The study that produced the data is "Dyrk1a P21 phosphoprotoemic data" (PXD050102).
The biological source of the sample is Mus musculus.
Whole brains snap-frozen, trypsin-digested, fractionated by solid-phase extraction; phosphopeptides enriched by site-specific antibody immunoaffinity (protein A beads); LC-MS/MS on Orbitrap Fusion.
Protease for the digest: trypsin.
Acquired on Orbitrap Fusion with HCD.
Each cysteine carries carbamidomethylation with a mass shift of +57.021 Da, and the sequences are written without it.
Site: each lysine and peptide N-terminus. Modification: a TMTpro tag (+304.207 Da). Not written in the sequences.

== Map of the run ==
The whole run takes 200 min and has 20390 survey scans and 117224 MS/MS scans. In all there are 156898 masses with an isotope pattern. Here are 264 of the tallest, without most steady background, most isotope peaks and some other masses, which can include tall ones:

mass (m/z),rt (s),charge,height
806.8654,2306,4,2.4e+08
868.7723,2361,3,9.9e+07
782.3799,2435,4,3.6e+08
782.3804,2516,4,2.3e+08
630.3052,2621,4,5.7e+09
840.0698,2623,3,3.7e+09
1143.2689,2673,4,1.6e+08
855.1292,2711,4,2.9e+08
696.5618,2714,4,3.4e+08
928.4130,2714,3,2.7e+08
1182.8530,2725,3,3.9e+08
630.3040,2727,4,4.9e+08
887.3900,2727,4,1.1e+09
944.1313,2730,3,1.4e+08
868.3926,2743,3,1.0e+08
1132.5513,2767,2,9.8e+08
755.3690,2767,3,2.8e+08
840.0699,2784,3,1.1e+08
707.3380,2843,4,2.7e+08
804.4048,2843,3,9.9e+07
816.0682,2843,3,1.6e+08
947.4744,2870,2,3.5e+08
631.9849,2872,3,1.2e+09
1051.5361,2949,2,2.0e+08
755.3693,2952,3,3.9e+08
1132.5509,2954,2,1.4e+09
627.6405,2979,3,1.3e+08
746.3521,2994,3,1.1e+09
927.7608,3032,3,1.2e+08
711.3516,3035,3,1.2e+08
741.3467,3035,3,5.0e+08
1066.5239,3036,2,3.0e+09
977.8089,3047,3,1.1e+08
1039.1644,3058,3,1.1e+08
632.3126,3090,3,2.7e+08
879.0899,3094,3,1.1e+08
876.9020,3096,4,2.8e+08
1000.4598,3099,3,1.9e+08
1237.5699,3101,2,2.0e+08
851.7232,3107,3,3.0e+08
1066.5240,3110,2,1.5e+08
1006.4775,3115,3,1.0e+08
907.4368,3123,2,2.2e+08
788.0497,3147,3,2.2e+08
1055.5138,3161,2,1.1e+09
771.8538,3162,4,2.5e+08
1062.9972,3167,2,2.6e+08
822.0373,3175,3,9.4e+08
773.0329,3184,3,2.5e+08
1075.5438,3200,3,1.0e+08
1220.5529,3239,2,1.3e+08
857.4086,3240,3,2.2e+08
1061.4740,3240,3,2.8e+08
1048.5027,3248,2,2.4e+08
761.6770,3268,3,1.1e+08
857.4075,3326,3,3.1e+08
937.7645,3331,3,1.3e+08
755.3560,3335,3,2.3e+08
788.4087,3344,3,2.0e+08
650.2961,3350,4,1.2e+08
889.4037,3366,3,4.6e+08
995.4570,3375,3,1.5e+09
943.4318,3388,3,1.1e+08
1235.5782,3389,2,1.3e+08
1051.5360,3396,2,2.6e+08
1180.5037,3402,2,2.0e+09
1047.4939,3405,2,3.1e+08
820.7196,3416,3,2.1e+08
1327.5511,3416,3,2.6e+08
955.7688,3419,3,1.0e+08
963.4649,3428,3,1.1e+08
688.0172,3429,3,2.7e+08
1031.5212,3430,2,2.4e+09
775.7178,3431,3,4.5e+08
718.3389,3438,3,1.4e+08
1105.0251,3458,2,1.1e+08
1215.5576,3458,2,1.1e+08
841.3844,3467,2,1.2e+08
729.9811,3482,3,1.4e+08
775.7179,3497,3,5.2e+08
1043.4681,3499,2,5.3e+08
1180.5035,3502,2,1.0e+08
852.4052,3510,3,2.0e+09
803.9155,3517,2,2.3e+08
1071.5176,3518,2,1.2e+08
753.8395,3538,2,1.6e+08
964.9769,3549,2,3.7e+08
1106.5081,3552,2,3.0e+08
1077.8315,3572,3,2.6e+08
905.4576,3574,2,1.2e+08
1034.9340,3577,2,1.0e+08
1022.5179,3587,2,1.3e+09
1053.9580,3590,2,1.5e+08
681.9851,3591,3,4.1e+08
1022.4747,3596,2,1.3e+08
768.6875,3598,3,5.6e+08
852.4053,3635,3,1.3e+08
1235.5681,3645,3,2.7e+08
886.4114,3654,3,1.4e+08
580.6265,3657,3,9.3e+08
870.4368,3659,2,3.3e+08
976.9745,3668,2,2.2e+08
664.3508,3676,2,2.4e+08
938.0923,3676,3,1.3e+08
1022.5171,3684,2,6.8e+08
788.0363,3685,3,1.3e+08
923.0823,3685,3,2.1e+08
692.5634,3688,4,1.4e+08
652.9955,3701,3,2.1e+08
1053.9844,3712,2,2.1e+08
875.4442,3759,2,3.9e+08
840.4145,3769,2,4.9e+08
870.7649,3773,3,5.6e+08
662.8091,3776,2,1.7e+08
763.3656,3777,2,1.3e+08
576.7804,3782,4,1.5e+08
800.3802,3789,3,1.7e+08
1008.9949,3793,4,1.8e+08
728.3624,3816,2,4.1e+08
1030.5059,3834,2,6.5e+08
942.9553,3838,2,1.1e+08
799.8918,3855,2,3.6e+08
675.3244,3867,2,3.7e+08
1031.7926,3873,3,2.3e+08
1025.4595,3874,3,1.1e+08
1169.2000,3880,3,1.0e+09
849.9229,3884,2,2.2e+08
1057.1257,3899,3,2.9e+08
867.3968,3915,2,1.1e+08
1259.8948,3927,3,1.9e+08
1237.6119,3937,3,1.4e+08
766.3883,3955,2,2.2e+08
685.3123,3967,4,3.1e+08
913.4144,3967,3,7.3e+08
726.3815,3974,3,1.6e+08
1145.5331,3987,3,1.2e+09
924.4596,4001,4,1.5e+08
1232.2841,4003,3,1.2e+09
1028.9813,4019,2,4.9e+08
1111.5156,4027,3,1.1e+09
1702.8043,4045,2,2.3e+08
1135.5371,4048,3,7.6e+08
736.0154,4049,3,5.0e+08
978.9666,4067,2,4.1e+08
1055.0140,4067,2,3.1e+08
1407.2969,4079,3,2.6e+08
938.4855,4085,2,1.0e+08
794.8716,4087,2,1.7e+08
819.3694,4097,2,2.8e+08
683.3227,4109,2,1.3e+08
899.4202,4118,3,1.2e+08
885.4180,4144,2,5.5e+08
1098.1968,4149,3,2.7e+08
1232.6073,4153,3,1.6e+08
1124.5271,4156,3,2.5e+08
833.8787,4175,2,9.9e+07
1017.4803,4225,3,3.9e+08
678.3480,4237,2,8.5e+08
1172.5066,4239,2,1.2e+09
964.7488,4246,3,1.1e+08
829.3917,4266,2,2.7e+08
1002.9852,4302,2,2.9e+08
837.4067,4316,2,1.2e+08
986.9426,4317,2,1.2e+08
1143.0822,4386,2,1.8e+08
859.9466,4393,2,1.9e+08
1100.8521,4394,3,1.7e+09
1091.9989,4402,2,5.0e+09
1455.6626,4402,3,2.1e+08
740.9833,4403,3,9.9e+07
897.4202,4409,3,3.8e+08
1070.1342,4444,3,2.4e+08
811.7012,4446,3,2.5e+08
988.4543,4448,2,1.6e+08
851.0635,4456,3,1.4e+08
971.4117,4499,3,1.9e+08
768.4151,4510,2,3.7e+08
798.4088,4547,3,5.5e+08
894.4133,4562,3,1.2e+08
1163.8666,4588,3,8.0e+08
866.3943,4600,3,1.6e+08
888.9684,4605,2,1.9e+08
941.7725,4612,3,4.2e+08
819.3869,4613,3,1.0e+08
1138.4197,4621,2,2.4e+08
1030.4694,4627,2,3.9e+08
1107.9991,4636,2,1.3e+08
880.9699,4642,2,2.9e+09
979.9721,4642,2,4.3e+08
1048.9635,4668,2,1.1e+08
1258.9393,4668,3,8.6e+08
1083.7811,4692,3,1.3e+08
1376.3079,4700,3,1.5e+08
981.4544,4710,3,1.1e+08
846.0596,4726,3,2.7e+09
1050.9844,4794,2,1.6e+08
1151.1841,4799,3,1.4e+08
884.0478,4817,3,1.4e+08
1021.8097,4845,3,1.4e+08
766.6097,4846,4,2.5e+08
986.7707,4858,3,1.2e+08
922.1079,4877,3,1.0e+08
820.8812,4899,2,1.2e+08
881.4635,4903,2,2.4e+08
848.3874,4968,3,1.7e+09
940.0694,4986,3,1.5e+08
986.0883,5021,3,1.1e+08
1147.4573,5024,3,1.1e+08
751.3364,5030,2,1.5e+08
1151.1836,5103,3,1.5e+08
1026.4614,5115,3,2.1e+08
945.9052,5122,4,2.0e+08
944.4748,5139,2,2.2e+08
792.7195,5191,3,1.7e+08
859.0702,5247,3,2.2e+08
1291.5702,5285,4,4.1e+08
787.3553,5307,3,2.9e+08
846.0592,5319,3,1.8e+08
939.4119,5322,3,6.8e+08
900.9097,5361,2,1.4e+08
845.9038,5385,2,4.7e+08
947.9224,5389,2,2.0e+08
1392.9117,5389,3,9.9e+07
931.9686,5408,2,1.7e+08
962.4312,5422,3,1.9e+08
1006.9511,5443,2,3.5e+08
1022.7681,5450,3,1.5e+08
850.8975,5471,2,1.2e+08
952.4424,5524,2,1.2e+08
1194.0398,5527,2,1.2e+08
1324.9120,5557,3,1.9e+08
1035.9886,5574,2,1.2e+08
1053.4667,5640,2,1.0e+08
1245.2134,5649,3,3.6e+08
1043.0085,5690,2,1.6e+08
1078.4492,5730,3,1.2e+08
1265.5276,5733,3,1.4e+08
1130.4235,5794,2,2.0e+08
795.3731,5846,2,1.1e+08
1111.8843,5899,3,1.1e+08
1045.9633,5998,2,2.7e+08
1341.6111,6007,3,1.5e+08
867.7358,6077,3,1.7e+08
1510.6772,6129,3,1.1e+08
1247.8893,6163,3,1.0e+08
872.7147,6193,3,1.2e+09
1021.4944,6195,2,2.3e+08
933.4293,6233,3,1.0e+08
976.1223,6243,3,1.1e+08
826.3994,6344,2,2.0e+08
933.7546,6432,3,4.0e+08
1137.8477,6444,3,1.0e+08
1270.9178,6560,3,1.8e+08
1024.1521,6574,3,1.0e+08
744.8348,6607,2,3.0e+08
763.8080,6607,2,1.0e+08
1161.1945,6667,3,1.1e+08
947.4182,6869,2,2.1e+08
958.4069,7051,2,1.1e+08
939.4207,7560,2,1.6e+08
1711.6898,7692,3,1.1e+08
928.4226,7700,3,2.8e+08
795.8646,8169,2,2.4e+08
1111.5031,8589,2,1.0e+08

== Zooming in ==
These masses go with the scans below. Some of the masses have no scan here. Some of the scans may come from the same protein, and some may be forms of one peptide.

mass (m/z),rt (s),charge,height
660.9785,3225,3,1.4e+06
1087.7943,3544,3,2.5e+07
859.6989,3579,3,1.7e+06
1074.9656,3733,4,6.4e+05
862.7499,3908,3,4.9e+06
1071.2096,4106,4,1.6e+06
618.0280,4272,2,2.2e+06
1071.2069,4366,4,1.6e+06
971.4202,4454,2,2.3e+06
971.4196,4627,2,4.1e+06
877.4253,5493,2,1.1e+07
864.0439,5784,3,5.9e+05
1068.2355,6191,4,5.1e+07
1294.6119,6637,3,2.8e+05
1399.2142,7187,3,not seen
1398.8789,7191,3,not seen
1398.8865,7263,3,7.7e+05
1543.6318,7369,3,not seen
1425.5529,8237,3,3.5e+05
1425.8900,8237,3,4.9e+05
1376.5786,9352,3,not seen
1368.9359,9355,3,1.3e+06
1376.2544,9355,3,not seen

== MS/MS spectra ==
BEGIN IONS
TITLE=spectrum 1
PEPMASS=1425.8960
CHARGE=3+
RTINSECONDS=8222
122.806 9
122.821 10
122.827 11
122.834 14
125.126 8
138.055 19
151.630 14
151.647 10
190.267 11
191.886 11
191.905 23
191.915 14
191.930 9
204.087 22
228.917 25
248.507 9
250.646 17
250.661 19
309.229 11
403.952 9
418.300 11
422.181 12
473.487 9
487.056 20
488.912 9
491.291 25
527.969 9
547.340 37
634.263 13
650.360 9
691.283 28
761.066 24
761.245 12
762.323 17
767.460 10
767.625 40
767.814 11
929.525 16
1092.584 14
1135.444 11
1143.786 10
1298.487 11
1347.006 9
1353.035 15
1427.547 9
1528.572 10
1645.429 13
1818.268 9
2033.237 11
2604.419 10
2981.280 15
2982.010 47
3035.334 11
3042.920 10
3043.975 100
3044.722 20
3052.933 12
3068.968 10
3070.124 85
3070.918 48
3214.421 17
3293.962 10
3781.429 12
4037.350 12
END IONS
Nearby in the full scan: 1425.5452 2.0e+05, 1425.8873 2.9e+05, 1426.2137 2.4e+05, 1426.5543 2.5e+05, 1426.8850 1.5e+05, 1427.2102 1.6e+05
Putative peptide: IEPPTSYVS(+79.97)DGCADGEES(+79.97)DCLTEYEEDAGPDCSR picked at isotope +1
Conf.: medium, 80%
Could also be: anything else (very low, 20%)
Peak identities:
418.300  b1
422.181  y3
547.340  b2
634.263  y5
691.283  y6
762.323  y7
929.525  b6
1092.584  b7
1135.444  y10
1298.487  y11
1427.547  y12
1528.572  y13

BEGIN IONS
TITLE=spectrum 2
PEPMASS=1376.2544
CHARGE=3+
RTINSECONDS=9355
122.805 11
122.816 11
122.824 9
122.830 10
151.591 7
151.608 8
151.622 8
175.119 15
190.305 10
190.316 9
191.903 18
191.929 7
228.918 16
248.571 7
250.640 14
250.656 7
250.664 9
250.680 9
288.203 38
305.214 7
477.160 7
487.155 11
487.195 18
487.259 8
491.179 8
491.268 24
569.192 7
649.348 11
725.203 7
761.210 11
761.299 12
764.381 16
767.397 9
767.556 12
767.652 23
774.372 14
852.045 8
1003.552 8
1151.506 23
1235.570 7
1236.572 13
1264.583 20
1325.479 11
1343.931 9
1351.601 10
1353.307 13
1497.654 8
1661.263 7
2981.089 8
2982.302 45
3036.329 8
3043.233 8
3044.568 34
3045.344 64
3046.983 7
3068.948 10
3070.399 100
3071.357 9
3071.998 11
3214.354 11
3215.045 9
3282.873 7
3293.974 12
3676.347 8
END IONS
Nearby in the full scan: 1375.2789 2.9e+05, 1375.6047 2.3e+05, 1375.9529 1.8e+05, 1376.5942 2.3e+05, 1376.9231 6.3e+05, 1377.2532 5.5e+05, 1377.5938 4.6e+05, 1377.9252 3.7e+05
Putative peptide: SQEDEEEISTS(+79.97)PGVS(+79.97)EFVSGAFDTCSLNQEDLR
Conf.: very low, 30%
Could also be: SQEDEEEISTS(+79.97)PGVSEFVS(+79.97)GAFDTCSLNQEDLR (very low, 25%); SQEDEEEIST(+79.97)S(+79.97)PGVSEFVSGAFDTCSLNQEDLR (very low, 15%); SQEDEEEISTSPGVS(+79.97)EFVS(+79.97)GAFDTCSLNQEDLR (very low, 5%); anything else (very low, 25%)
The site of the modification is ambiguous.
Peak identities, taking the likeliest candidate:
175.119  y1
288.203  y2
305.214  intact tag
649.348  b3
764.381  b4
774.372  y6
1151.506  b7
1235.570  y10
1264.583  b8
1351.601  b9
1497.654  y12

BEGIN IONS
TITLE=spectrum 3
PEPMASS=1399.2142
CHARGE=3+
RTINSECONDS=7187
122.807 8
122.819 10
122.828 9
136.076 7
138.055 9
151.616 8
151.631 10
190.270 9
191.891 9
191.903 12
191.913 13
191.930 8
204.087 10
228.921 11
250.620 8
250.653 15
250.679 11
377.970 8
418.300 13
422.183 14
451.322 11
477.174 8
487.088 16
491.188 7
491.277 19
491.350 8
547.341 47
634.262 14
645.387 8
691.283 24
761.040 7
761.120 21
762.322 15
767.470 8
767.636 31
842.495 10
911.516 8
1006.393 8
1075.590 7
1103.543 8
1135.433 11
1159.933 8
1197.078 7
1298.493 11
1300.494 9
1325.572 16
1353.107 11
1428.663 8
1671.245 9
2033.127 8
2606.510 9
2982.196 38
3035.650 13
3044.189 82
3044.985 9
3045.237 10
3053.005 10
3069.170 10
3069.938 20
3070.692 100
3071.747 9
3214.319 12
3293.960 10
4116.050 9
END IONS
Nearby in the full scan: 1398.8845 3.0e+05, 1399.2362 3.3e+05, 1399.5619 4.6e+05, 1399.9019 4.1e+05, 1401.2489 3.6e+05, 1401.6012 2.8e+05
Putative peptide: IEPPTS(+79.97)YVSDGCADGEESDCLTEYEEDAGPDCSR picked at isotope +1
Conf.: low, 50%
Could also be: IEPPTSY(+79.97)VSDGCADGEESDCLTEYEEDAGPDCSR picked at isotope +1 (very low, 25%); IEPPTSYVS(+79.97)DGCADGEESDCLTEYEEDAGPDCSR picked at isotope +1 (very low, 15%); anything else (very low, 10%)
The site of the modification is ambiguous.
Peak identities, taking the likeliest candidate:
136.076  imm(Y)
418.300  b1
422.183  y3
547.341  b2
634.262  y5
691.283  y6
762.322  y7
842.495  b5
911.516  b6-98
1006.393  y9
1135.433  y10
1159.933  y20^2
1298.493  y11

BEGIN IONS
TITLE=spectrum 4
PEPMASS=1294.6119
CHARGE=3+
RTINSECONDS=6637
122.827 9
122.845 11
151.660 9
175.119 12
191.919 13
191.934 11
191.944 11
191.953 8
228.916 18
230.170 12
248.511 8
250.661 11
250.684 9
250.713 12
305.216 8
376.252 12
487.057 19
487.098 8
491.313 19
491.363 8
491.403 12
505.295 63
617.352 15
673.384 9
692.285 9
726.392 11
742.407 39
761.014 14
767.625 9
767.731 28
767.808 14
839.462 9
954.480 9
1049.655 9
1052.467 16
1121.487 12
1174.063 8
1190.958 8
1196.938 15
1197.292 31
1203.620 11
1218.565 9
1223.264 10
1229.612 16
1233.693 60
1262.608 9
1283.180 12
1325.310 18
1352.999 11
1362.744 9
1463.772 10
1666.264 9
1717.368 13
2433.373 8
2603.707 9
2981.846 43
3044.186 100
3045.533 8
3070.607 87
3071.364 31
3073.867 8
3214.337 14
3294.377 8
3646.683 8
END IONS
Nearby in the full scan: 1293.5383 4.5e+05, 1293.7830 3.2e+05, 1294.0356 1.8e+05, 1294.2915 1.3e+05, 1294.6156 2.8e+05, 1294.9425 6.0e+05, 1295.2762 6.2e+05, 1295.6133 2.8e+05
Putative peptide: AEPAS(+79.97)PDS(+79.97)PKGS(+79.97)SETETEPPVTLASGPAPAR
Conf.: very low, 30%
Could also be: AEPAS(+79.97)PDS(+79.97)PKGSS(+79.97)ETETEPPVTLASGPAPAR (very low, 30%); AEPAS(+79.97)PDS(+79.97)PKGSSET(+79.97)ETEPPVTLASGPAPAR (very low, 20%); anything else (very low, 20%)
The site of the modification is ambiguous.
Peak identities, taking the likeliest candidate:
175.119  y1
305.216  intact tag
376.252  b1
505.295  b2
617.352  y13^2
673.384  b4
726.392  y8
742.407  b5-98
839.462  y9
954.480  b7-98
1052.467  b7
1121.487  b8-98
1233.693  y13
1283.180  y23-98^2
1362.744  y14
1463.772  y15

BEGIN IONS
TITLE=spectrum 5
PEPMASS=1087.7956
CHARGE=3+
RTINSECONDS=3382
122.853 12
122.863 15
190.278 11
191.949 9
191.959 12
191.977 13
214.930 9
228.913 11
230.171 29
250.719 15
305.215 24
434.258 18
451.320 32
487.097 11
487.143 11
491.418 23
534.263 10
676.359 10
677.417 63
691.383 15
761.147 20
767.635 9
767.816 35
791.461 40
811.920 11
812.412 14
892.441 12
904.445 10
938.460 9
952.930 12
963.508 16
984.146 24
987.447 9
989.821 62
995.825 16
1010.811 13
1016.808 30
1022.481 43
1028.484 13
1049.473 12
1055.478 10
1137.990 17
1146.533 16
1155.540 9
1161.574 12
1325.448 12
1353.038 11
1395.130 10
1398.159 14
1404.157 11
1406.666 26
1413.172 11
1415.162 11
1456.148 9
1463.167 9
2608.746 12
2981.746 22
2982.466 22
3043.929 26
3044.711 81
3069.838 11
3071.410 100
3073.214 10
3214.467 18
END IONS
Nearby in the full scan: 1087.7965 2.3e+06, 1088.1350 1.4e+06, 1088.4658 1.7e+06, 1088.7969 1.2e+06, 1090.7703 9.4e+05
Putative peptide: ENQSEGKGS(+79.97)DS(+79.97)DS(+79.97)EGDNPEK
Conf.: fairly high, 95%
Could also be: none
Peak identities:
305.215  intact tag
434.258  b1
451.320  y1
676.359  b3
677.417  y3
691.383  b7^2
791.461  y4
811.920  b10-98^2
892.441  b5
952.930  b12-98^2
963.508  y6
1161.574  y8-98

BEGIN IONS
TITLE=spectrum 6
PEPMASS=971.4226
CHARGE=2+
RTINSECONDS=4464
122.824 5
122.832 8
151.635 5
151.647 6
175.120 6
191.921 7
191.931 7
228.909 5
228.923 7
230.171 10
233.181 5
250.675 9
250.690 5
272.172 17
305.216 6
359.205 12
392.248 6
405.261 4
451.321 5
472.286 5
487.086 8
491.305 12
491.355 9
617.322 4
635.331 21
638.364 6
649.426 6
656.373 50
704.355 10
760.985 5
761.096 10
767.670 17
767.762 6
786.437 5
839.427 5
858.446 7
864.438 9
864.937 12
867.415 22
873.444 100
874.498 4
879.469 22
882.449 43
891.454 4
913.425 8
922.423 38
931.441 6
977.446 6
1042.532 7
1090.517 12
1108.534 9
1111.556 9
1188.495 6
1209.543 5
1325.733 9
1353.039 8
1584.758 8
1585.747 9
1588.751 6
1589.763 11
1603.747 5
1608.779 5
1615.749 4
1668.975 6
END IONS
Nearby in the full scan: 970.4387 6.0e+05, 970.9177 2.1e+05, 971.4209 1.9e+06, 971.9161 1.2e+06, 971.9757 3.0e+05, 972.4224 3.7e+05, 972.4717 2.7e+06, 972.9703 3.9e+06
Putative peptide: SQDS(+79.97)YPGS(+79.97)PSLSPR
Conf.: high, 98%
Could also be: none
Peak identities:
175.120  y1
272.172  y2
305.216  intact tag
359.205  y3
392.248  b1
472.286  y4
617.322  b3-18
635.331  b3
638.364  y6-18
656.373  y6
704.355  b4-98
867.415  b5-98
879.469  y9-98
922.423  p-98^2
977.446  y9
1042.532  y10-98
1188.495  b8-98
1209.543  y11-98

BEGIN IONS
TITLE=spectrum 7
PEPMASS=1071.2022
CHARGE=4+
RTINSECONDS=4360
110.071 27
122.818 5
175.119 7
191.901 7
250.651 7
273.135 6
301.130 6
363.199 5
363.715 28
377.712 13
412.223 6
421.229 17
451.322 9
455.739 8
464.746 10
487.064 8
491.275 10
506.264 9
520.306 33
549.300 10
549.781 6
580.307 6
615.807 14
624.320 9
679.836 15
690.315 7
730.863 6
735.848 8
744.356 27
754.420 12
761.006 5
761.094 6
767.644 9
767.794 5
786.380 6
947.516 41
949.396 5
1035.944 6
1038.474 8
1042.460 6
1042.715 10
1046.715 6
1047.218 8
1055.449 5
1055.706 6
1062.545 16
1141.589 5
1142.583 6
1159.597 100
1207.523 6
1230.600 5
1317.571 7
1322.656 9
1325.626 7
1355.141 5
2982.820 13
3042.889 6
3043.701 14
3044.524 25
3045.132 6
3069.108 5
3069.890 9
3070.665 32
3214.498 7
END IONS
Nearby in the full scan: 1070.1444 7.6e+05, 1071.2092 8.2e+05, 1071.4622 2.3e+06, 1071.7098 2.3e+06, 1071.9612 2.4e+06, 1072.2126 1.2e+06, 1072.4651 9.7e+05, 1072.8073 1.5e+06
Putative peptide: SQPHSSTSNQETSDSEM(+15.99)EMEAEHY(+79.97)PN(+0.98)GVLESVSTR
Conf.: fairly high, 90%
Could also be: none
Peak identities:
110.071  imm(H)
175.119  y1
363.199  y3
377.712  b4^2
412.223  b5-18^2
421.229  b5^2
455.739  b6-18^2
464.746  b6^2
506.264  b7-18^2
520.306  b2
549.300  y5
549.781  b8-18^2
580.307  y11^2
615.807  b9^2
679.836  b10^2
735.848  b11-17^2
744.356  b11^2
754.420  b4
947.516  y9
1046.715  p-98^4
1062.545  y10
1141.589  y11-18
1142.583  y11-18 M+1
1159.597  y11
1230.600  b9

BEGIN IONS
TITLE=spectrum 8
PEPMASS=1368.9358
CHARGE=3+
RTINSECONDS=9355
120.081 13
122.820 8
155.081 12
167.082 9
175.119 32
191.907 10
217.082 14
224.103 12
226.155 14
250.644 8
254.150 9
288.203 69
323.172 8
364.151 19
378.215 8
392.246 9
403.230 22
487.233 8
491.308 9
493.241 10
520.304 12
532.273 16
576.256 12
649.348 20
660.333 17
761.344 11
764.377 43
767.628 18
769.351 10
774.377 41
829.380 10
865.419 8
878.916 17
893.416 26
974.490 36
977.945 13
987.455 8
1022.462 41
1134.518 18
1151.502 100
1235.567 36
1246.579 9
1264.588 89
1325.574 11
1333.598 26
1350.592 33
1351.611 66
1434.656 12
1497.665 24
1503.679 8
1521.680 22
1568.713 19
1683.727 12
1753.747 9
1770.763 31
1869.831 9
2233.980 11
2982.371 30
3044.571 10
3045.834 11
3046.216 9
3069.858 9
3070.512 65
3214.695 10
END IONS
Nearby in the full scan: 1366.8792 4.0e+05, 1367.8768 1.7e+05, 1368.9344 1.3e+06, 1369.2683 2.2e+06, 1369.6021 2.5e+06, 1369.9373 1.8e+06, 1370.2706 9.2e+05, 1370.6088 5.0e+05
Putative peptide: SQEDEEEISTS(+79.97)PGVSEFVSDAFDTCSLNQEDLR
Conf.: medium, 80%
Could also be: SQEDEEEIST(+79.97)SPGVSEFVSDAFDTCSLNQEDLR (very low, 5%); SQEDEEEIS(+79.97)TSPGVSEFVSDAFDTCSLNQEDLR (very low, 5%); SQEDEEEISTSPGVS(+79.97)EFVSDAFDTCSLNQEDLR (very low, 5%)
The site of the modification is ambiguous.
Peak identities, taking the likeliest candidate:
120.081  imm(F)
155.081  internal PG
175.119  y1
217.082  internal SE
254.150  internal PGV
288.203  y2
364.151  internal SEF
392.246  b1
403.230  y3
520.304  b2
532.273  y4
649.348  b3
660.333  y5
764.377  b4
774.377  y6
865.419  a5
893.416  b5
974.490  y8
1022.462  b6
1134.518  y9
1151.502  b7
1235.567  y10
1246.579  b8-18
1264.588  b8
1333.598  b9-18
1350.592  y11
1351.611  b9
1434.656  b10-18
1497.665  y12
1521.680  b11-98
1568.713  y13
1683.727  y14
1753.747  y15-17
1770.763  y15
1869.831  y16

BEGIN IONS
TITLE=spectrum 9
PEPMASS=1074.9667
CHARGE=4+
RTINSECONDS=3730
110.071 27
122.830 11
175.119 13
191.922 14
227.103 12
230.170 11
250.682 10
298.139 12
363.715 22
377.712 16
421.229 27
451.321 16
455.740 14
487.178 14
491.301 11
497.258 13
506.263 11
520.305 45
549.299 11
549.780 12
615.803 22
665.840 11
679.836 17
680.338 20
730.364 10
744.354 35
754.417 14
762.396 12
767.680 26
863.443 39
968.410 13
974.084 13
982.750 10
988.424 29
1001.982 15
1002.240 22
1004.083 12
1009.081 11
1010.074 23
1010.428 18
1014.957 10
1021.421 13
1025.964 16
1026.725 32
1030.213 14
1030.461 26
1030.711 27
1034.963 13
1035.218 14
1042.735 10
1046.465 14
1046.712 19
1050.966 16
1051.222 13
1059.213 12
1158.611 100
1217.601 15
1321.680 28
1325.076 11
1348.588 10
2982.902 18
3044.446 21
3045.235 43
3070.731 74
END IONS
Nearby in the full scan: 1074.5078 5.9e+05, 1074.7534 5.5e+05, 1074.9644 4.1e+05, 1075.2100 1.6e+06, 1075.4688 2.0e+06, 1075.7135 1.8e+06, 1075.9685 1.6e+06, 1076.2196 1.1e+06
Putative peptide: SQPHSSTSNQETSDS(+79.97)EM(+15.99)EM(+15.99)EAEHYPNGVLESVSTR
Conf.: very low, 20%
Could also be: SQPHSS(+79.97)TSNQETSDSEM(+15.99)EM(+15.99)EAEHYPNGVLESVSTR (very low, 20%); SQPHSSTSNQETS(+79.97)DSEM(+15.99)EM(+15.99)EAEHYPNGVLESVSTR (very low, 20%); SQPHSSTSNQETSDSEM(+15.99)EM(+15.99)EAEHY(+79.97)PNGVLESVSTR (very low, 15%); anything else (very low, 25%)
The site of the modification is ambiguous.
Peak identities, taking the likeliest candidate:
110.071  imm(H)
175.119  y1
377.712  b4^2
421.229  b5^2
455.740  b6-18^2
506.263  b7-18^2
520.305  b2
549.299  y5
549.780  b8-18^2
615.803  b9^2
679.836  b10^2
680.338  b10^2 M+1
744.354  b11^2
754.417  b4
1158.611  y11
1321.680  y12

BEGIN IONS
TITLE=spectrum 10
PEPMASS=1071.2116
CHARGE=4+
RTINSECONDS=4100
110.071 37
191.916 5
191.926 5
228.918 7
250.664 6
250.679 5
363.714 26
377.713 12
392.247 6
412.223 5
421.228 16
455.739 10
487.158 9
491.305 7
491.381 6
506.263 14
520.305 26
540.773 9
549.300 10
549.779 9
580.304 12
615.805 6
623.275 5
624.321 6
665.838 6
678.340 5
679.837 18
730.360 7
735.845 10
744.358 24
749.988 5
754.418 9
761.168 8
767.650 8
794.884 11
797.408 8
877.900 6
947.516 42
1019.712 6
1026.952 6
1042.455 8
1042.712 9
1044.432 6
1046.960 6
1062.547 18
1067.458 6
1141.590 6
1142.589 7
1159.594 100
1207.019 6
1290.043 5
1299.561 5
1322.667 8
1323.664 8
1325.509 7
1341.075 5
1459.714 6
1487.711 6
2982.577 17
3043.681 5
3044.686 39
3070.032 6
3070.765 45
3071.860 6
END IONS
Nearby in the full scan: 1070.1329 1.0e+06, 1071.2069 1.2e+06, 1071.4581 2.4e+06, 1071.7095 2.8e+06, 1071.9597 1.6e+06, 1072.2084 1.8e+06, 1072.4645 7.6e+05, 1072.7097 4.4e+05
Same precursor as scan 7, but 4 min earlier. A modification may sit on another residue here, which would move the fragments between the two sites. Recurring here: that scan's b9^2, b10^2, b11^2, y5, y9, y10, y11 and y11^2.
Putative peptide: SQPHSSTSNQETS(+79.97)DSEM(+15.99)EMEAEHYPN(+0.98)GVLESVSTR
Conf.: fairly high, 90%
Could also be: none
Peak identities:
110.071  imm(H)
377.713  b4^2
392.247  b1
412.223  b5-18^2
421.228  b5^2
455.739  b6-18^2
506.263  b7-18^2
520.305  b2
549.300  y5
549.779  b8-18^2
580.304  y11^2
615.805  b9^2
678.340  y6
679.837  b10^2
730.360  y13^2
735.845  b11-17^2
744.358  b11^2
754.418  b4
794.884  b12^2
947.516  y9
1062.547  y10
1141.590  y11-18
1142.589  y11-18 M+1
1159.594  y11
1322.667  y12
1323.664  y12 M+1
1459.714  y13
1487.711  b11

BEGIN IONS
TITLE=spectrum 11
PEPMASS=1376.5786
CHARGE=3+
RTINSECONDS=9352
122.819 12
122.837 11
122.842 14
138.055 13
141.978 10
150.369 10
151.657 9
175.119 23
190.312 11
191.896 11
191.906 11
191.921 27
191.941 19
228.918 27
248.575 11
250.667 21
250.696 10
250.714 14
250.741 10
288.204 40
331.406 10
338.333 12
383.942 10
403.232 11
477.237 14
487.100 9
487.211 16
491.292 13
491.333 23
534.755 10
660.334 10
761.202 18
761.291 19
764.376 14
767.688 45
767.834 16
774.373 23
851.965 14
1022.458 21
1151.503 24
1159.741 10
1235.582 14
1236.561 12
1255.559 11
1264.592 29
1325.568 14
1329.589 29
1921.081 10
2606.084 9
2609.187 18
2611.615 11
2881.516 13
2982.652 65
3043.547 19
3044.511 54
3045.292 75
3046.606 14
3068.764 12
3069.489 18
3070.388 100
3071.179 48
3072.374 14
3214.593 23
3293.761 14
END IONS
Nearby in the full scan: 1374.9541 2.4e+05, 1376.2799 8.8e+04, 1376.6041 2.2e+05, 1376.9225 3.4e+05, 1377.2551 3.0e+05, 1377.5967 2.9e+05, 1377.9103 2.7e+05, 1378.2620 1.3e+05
Putative peptide: SQEDEEEISTS(+79.97)PGVSEFVS(+79.97)GAFDTCSLNQEDLR picked at isotope +1
Conf.: very low, 20%
Could also be: SQEDEEEISTS(+79.97)PGVS(+79.97)EFVSGAFDTCSLNQEDLR picked at isotope +1 (very low, 20%); SQEDEEEIS(+79.97)TS(+79.97)PGVSEFVSGAFDTCSLNQEDLR picked at isotope +1 (very low, 15%); SQEDEEEIST(+79.97)S(+79.97)PGVSEFVSGAFDTCSLNQEDLR picked at isotope +1 (very low, 10%); anything else (very low, 35%)
The site of the modification is ambiguous.
Peak identities, taking the likeliest candidate:
175.119  y1
288.204  y2
403.232  y3
660.334  y5
764.376  b4
774.373  y6
1022.458  b6
1151.503  b7
1235.582  y10
1264.592  b8

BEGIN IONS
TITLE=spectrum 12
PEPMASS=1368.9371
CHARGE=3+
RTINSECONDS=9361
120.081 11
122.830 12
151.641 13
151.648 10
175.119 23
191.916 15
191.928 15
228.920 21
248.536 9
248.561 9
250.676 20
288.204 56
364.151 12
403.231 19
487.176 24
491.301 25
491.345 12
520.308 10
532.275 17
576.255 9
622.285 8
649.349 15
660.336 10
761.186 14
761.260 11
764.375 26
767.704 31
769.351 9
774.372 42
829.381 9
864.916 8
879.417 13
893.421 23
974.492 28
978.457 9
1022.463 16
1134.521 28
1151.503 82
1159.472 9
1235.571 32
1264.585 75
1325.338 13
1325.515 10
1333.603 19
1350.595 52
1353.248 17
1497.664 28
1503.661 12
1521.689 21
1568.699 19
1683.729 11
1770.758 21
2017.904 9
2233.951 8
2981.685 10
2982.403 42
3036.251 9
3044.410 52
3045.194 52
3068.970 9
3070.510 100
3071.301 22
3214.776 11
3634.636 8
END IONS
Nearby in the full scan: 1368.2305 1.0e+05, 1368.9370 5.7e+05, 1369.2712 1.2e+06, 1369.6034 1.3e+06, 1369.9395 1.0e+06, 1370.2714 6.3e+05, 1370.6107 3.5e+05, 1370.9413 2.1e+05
Putative peptide: SQEDEEEISTS(+79.97)PGVSEFVSDAFDTCSLNQEDLR
Conf.: medium, 65%
Could also be: SQEDEEEIS(+79.97)TSPGVSEFVSDAFDTCSLNQEDLR (very low, 15%); SQEDEEEIST(+79.97)SPGVSEFVSDAFDTCSLNQEDLR (very low, 5%); SQEDEEEISTSPGVS(+79.97)EFVSDAFDTCSLNQEDLR (very low, 5%)
The site of the modification is ambiguous.
Peak identities, taking the likeliest candidate:
120.081  imm(F)
175.119  y1
288.204  y2
364.151  internal SEF
403.231  y3
487.176  internal NQED
520.308  b2
532.275  y4
649.349  b3
660.336  y5
764.375  b4
774.372  y6
893.421  b5
974.492  y8
1022.463  b6
1134.521  y9
1151.503  b7
1235.571  y10
1264.585  b8
1333.603  b9-18
1350.595  y11
1497.664  y12
1521.689  b11-98
1568.699  y13
1683.729  y14
1770.758  y15

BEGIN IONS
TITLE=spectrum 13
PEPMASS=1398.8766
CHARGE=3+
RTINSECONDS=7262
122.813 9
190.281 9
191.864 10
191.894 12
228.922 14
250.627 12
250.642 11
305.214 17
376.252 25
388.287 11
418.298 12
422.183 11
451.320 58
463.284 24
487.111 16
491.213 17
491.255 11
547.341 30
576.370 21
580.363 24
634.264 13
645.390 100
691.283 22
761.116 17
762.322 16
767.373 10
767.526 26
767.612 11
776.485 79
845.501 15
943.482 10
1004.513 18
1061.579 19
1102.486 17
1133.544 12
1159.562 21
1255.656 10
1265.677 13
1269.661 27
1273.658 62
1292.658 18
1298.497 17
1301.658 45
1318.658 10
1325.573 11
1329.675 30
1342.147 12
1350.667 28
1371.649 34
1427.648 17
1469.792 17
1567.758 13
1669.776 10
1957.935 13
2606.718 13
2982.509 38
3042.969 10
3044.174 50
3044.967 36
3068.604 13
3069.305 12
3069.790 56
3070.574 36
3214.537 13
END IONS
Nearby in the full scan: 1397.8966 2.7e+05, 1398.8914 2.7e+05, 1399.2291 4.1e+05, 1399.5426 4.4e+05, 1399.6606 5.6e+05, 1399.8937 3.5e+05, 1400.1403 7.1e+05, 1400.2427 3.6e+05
Putative peptide: IEPPTSY(+79.97)VSDGCADGEESDCLTEYEEDAGPDCSR
Conf.: low, 40%
Could also be: IEPPTS(+79.97)YVSDGCADGEESDCLTEYEEDAGPDCSR (very low, 10%); IEPPT(+79.97)SYVSDGCADGEESDCLTEYEEDAGPDCSR (very low, 5%); anything else (low, 45%)
The site of the modification is ambiguous.
Peak identities, taking the likeliest candidate:
305.214  intact tag
418.298  b1
422.183  y3
547.341  b2
634.264  y5
691.283  y6
762.322  y7
1298.497  y11

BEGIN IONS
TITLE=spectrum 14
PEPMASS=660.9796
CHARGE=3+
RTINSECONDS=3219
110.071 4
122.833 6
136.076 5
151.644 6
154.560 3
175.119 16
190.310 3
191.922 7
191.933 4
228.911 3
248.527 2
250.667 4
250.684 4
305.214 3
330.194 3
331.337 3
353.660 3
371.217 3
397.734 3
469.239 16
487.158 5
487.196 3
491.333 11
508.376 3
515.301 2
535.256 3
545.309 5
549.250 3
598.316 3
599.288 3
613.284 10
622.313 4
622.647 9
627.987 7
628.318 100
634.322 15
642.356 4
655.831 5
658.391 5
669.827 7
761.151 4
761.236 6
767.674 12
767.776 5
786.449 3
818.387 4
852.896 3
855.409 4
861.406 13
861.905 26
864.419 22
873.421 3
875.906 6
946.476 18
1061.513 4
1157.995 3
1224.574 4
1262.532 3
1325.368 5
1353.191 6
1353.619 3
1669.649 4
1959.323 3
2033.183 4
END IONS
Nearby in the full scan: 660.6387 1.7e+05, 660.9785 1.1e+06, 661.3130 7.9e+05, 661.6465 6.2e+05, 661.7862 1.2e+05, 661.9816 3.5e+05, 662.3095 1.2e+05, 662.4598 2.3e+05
Putative peptide: S(+79.97)REYDCQILQER
Conf.: high, 99%
Could also be: none
Peak identities:
136.076  imm(Y)
175.119  y1
305.214  intact tag
330.194  b3-98^2
469.239  b5-98^2
545.309  y4
549.250  b6-98^2
613.284  b7-98^2
628.318  b2
658.391  y5
669.827  b8-98^2
786.449  y6
946.476  y7
1061.513  y8
1224.574  y9
1353.619  y10

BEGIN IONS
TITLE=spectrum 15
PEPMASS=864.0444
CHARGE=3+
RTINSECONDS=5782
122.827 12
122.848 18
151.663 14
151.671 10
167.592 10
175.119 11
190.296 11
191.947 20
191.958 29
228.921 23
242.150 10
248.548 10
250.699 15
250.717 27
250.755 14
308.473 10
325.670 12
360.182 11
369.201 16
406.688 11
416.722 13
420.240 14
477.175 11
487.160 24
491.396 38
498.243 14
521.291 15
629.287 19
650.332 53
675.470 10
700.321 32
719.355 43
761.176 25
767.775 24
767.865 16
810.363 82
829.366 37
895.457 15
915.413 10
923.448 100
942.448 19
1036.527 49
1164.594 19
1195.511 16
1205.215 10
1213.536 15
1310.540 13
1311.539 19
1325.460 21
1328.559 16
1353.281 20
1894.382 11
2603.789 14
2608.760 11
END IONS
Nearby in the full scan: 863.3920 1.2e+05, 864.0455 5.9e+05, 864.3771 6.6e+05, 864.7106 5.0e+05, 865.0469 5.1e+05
Putative peptide: DTECLLQDSS(+79.97)DIEAMEGHR
Conf.: low, 55%
Could also be: DTECLLQDS(+79.97)SDIEAMEGHR (low, 40%)
The site of the modification is ambiguous.
Peak identities, taking the likeliest candidate:
175.119  y1
242.150  internal LQ
369.201  y3
420.240  b1
498.243  y4
521.291  b2
629.287  y5
650.332  b3
700.321  y6
810.363  b4
829.366  y7
895.457  a5
923.448  b5
942.448  y8
1036.527  b6
1164.594  b7
1213.536  y11-98
1328.559  y12-98

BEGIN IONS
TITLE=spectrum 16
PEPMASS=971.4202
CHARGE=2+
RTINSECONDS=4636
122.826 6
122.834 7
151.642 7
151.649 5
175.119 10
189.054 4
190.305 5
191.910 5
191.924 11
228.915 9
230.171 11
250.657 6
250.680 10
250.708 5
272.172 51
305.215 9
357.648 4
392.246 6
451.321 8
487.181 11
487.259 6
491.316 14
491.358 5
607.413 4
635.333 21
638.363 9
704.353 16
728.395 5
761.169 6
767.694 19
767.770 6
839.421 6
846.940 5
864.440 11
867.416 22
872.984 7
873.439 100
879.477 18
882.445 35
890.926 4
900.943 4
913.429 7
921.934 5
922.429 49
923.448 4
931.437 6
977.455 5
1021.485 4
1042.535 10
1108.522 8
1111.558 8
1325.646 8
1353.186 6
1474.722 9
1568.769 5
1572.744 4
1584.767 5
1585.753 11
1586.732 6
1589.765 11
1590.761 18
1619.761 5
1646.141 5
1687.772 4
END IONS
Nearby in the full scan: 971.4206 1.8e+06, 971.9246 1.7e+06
Same precursor as scan 6, but 3 min later. A modification may sit on another residue here, which would move the fragments between the two sites. Recurring here: scan 6's b1, b3, y1 and y2.
Putative peptide: SQDS(+79.97)YPGSPSLS(+79.97)PR
Conf.: fairly high, 90%
Could also be: SQDS(+79.97)YPGSPS(+79.97)LSPR (very low, 10%)
The site of the modification is ambiguous.
Peak identities, taking the likeliest candidate:
175.119  y1
272.172  y2
305.215  intact tag
392.246  b1
635.333  b3
638.363  y6-98
704.353  b4-98
867.416  b5-98
922.429  p-98^2
1021.485  b7-98
1042.535  y10-98
1108.522  b8-98

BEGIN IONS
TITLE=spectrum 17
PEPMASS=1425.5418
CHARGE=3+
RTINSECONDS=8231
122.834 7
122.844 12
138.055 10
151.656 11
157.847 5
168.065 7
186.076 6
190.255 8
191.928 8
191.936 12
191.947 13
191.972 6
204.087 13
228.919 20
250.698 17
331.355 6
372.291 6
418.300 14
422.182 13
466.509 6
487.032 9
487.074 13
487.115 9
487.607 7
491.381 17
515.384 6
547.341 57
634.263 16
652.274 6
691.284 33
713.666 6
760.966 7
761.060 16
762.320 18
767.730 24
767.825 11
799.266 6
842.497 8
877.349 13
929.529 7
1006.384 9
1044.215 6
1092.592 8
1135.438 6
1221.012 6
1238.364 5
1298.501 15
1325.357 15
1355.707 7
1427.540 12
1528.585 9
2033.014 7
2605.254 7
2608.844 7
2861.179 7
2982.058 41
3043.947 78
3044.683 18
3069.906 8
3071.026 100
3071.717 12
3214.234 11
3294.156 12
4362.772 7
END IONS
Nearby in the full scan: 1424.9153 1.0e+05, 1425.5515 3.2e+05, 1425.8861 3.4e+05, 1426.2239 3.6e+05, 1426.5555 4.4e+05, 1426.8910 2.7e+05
Putative peptide: IEPPTSYVS(+79.97)DGCADGEES(+79.97)DCLTEYEEDAGPDCSR
Conf.: medium, 80%
Could also be: anything else (very low, 20%)
Peak identities:
418.300  b1
422.182  y3
547.341  b2
634.263  y5
691.284  y6
762.320  y7
842.497  b5
877.349  y8
929.529  b6
1006.384  y9
1092.592  b7
1135.438  y10
1298.501  y11
1427.540  y12
1528.585  y13

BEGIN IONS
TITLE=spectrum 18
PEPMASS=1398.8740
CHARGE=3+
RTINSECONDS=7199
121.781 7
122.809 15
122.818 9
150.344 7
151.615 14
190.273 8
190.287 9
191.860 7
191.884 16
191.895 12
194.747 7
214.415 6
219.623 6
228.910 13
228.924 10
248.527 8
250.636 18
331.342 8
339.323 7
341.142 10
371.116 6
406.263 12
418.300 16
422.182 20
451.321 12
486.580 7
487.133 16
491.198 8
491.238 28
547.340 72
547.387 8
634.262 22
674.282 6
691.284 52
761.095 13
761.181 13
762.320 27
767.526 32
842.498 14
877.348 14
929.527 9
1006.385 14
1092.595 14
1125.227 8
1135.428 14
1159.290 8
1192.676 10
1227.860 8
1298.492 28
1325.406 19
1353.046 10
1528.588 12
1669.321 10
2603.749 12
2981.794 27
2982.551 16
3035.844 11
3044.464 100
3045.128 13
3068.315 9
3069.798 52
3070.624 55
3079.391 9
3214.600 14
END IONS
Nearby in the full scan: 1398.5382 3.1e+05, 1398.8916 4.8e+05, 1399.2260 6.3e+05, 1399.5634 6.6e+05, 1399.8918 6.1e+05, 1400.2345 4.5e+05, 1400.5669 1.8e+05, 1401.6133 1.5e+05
Putative peptide: IEPPTSYVS(+79.97)DGCADGEESDCLTEYEEDAGPDCSR
Conf.: medium, 75%
Could also be: IEPPTSYVSDGCADGEES(+79.97)DCLTEYEEDAGPDCSR (very low, 15%)
The site of the modification is ambiguous.
Peak identities, taking the likeliest candidate:
418.300  b1
422.182  y3
547.340  b2
634.262  y5
691.284  y6
762.320  y7
842.498  b5
877.348  y8
929.527  b6
1006.385  y9
1092.595  b7
1135.428  y10
1298.492  y11
1528.588  y13

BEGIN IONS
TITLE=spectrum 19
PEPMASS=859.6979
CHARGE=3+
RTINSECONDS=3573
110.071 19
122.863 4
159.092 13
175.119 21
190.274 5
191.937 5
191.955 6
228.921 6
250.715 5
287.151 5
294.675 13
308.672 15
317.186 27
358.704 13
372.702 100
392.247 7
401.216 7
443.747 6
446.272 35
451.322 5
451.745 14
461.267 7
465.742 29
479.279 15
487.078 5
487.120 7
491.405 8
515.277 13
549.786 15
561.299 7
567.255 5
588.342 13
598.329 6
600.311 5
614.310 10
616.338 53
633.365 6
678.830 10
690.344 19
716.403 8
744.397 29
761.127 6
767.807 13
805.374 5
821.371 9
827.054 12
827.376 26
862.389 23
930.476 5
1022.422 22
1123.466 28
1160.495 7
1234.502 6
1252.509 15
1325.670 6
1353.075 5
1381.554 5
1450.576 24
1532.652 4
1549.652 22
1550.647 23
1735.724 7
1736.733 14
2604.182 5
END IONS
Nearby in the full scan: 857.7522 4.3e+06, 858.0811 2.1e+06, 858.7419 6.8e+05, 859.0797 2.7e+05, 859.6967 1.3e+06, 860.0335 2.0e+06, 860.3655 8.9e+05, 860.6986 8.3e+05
Putative peptide: SSHQWVS(+79.97)EETCGDEDSLAR
Conf.: high, 99%
Could also be: none
Peak identities:
110.071  imm(H)
159.092  imm(W)
175.119  y1
308.672  b3^2
372.702  b4^2
392.247  b1
446.272  y4
461.267  b2-18
465.742  b5^2
479.279  b2
515.277  b6^2
549.786  b7-98^2
561.299  y5
588.342  a3
598.329  b3-18
614.310  b8-98^2
616.338  b3
678.830  b9-98^2
690.344  y6
716.403  a4
744.397  b4
805.374  y7
862.389  y8
930.476  b5
1022.422  y9
1123.466  y10
1234.502  y11-18
1252.509  y11
1381.554  y12
1450.576  y13-98
1549.652  y14-98
1550.647  y14-98 M+1
1735.724  y15-98
1736.733  y15-98 M+1

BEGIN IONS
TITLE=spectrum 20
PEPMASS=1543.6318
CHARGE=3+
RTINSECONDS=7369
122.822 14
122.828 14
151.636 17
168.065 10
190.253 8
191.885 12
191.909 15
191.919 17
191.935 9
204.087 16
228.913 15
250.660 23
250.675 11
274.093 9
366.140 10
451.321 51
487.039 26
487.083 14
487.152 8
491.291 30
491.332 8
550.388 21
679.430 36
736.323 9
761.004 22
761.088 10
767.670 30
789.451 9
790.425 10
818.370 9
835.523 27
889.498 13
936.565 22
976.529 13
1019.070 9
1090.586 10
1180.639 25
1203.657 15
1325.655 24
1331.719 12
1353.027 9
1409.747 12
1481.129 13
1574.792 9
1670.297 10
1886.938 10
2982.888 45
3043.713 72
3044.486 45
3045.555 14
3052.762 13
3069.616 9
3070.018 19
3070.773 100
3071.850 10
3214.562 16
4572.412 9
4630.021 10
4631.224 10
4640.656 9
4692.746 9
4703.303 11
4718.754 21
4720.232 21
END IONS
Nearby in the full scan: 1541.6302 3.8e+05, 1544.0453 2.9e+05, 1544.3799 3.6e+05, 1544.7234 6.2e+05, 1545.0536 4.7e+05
Putative peptide: no reliable match

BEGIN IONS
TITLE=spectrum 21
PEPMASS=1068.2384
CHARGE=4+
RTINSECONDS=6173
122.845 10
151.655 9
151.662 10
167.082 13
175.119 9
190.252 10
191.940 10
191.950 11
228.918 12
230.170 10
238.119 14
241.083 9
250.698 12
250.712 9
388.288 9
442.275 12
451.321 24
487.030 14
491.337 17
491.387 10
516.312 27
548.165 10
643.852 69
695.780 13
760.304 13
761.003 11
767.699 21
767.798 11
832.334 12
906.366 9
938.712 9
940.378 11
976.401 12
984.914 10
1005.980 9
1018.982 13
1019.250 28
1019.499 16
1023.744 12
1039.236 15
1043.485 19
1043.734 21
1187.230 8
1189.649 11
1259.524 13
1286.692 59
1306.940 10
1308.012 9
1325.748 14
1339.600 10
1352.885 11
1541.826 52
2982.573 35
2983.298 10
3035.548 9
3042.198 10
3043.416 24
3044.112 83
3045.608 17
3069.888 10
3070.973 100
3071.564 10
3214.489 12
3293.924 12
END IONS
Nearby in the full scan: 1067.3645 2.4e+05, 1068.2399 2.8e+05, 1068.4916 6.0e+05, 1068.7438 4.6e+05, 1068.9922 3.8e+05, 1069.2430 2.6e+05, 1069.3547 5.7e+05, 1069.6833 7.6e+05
Putative peptide: HHS(+79.97)EEEGEAESGFSAVCEEEIPSAPPSTSVSLETLR picked at isotope +1
Conf.: fairly high, 85%
Could also be: anything else (very low, 15%)
Peak identities:
175.119  y1
442.275  b1
548.165  internal CEEE
643.852  y12^2
695.780  b9^2
760.304  b10^2
832.334  b12^2
940.378  b14-18^2
984.914  b15^2
1043.485  p-98^4
1043.734  p-98^4 M+1
1189.649  y11
1286.692  y12
1308.012  b20^2
1541.826  y15

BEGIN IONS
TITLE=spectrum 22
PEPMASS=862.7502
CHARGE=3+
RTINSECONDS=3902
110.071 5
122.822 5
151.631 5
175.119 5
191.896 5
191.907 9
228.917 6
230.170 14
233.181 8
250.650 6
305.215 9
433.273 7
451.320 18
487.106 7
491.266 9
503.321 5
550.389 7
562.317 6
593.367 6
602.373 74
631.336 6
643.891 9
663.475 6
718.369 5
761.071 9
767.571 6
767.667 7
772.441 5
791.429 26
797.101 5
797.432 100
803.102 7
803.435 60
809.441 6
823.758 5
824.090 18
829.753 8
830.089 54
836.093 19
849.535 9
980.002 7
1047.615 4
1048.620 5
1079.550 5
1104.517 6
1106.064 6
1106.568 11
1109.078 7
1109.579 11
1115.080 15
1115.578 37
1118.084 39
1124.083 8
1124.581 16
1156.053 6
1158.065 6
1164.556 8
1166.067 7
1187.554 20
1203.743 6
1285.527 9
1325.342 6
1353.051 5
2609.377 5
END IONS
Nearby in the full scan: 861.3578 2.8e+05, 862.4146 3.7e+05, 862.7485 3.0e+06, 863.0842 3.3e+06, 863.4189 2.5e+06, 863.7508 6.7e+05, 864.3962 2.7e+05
Putative peptide: QES(+79.97)SEQET(+79.97)PTRGELVK
Conf.: medium, 65%
Could also be: QESS(+79.97)EQET(+79.97)PTRGELVK (very low, 30%)
The site of the modification is ambiguous.
Peak identities, taking the likeliest candidate:
305.215  intact tag
433.273  b1
451.320  y1
503.321  y6^2
550.389  y2
562.317  b2
593.367  y8-18^2
602.373  y8^2
631.336  b3-98
643.891  y9-98^2
663.475  y3
718.369  b4-98
772.441  y11-98^2
830.089  p-98^3
849.535  y5
1104.517  b7-98
1203.743  y8
1285.527  b8-98

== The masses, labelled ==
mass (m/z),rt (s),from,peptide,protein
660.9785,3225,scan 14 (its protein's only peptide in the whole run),S(+79.97)REYDCQILQER,Jakmip2 (rests on one peptide)
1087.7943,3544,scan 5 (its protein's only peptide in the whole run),ENQSEGKGS(+79.97)DS(+79.97)DS(+79.97)EGDNPEK,Vps4a (rests on one peptide)
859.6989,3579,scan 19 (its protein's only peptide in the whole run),SSHQWVS(+79.97)EETCGDEDSLAR,Ptpn1 (rests on one peptide)
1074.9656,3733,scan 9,SQPHSSTSNQETSDS(+79.97)EM(+15.99)EM(+15.99)EAEHYPNGVLESVSTR (only a guess),"Ranbp10, if the peptide is right"
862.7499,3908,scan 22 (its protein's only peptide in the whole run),QES(+79.97)SEQET(+79.97)PTRGELVK (site uncertain),Sptbn4 (rests on one peptide)
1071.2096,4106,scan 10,SQPHSSTSNQETS(+79.97)DSEM(+15.99)EMEAEHYPN(+0.98)GVLESVSTR,Ranbp10
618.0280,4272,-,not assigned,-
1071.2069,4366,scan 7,SQPHSSTSNQETSDSEM(+15.99)EMEAEHY(+79.97)PN(+0.98)GVLESVSTR,Ranbp10
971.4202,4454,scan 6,SQDS(+79.97)YPGS(+79.97)PSLSPR,Ranbp10
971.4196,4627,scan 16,SQDS(+79.97)YPGSPSLS(+79.97)PR (site uncertain),Ranbp10
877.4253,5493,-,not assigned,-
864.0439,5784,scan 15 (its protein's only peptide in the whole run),DTECLLQDSS(+79.97)DIEAMEGHR (site uncertain),Ercc5 (rests on one peptide)
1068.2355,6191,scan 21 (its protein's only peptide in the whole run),HHS(+79.97)EEEGEAESGFSAVCEEEIPSAPPSTSVSLETLR picked at isotope +1,Clmn (rests on one peptide)
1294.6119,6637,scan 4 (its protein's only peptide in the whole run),AEPAS(+79.97)PDS(+79.97)PKGS(+79.97)SETETEPPVTLASGPAPAR (site uncertain),Esrra (rests on one peptide)
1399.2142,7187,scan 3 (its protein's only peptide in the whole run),IEPPTS(+79.97)YVSDGCADGEESDCLTEYEEDAGPDCSR picked at isotope +1 (site uncertain),Pnpla6 (rests on one peptide)
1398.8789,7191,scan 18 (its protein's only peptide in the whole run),IEPPTSYVS(+79.97)DGCADGEESDCLTEYEEDAGPDCSR (site uncertain),Pnpla6 (rests on one peptide)
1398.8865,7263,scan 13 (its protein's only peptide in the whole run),IEPPTSY(+79.97)VSDGCADGEESDCLTEYEEDAGPDCSR (only a guess),"Pnpla6, if the peptide is right (rests on one peptide)"
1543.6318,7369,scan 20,not assigned,-
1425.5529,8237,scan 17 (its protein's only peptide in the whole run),IEPPTSYVS(+79.97)DGCADGEES(+79.97)DCLTEYEEDAGPDCSR (uncertain),"Pnpla6, if the peptide is right (rests on one peptide)"
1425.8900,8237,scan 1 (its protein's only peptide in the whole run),IEPPTSYVS(+79.97)DGCADGEES(+79.97)DCLTEYEEDAGPDCSR picked at isotope +1 (uncertain),"Pnpla6, if the peptide is right (rests on one peptide)"
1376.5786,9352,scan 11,SQEDEEEISTS(+79.97)PGVSEFVS(+79.97)GAFDTCSLNQEDLR picked at isotope +1 (only a guess),"a variant or close relative of Syap1, if the peptide is right"
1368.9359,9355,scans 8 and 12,SQEDEEEISTS(+79.97)PGVSEFVSDAFDTCSLNQEDLR (site uncertain),Syap1
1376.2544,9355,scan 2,SQEDEEEISTS(+79.97)PGVS(+79.97)EFVSGAFDTCSLNQEDLR (only a guess),"a variant or close relative of Syap1, if the peptide is right"

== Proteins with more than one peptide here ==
- Scans 6, 7, 10 and 16: 2 peptides of Ran-binding protein 10 (Ranbp10, Q6VN19). These scans cover residues 358-371 and 439-473 of its 620 residues. Scan 9 may belong here too.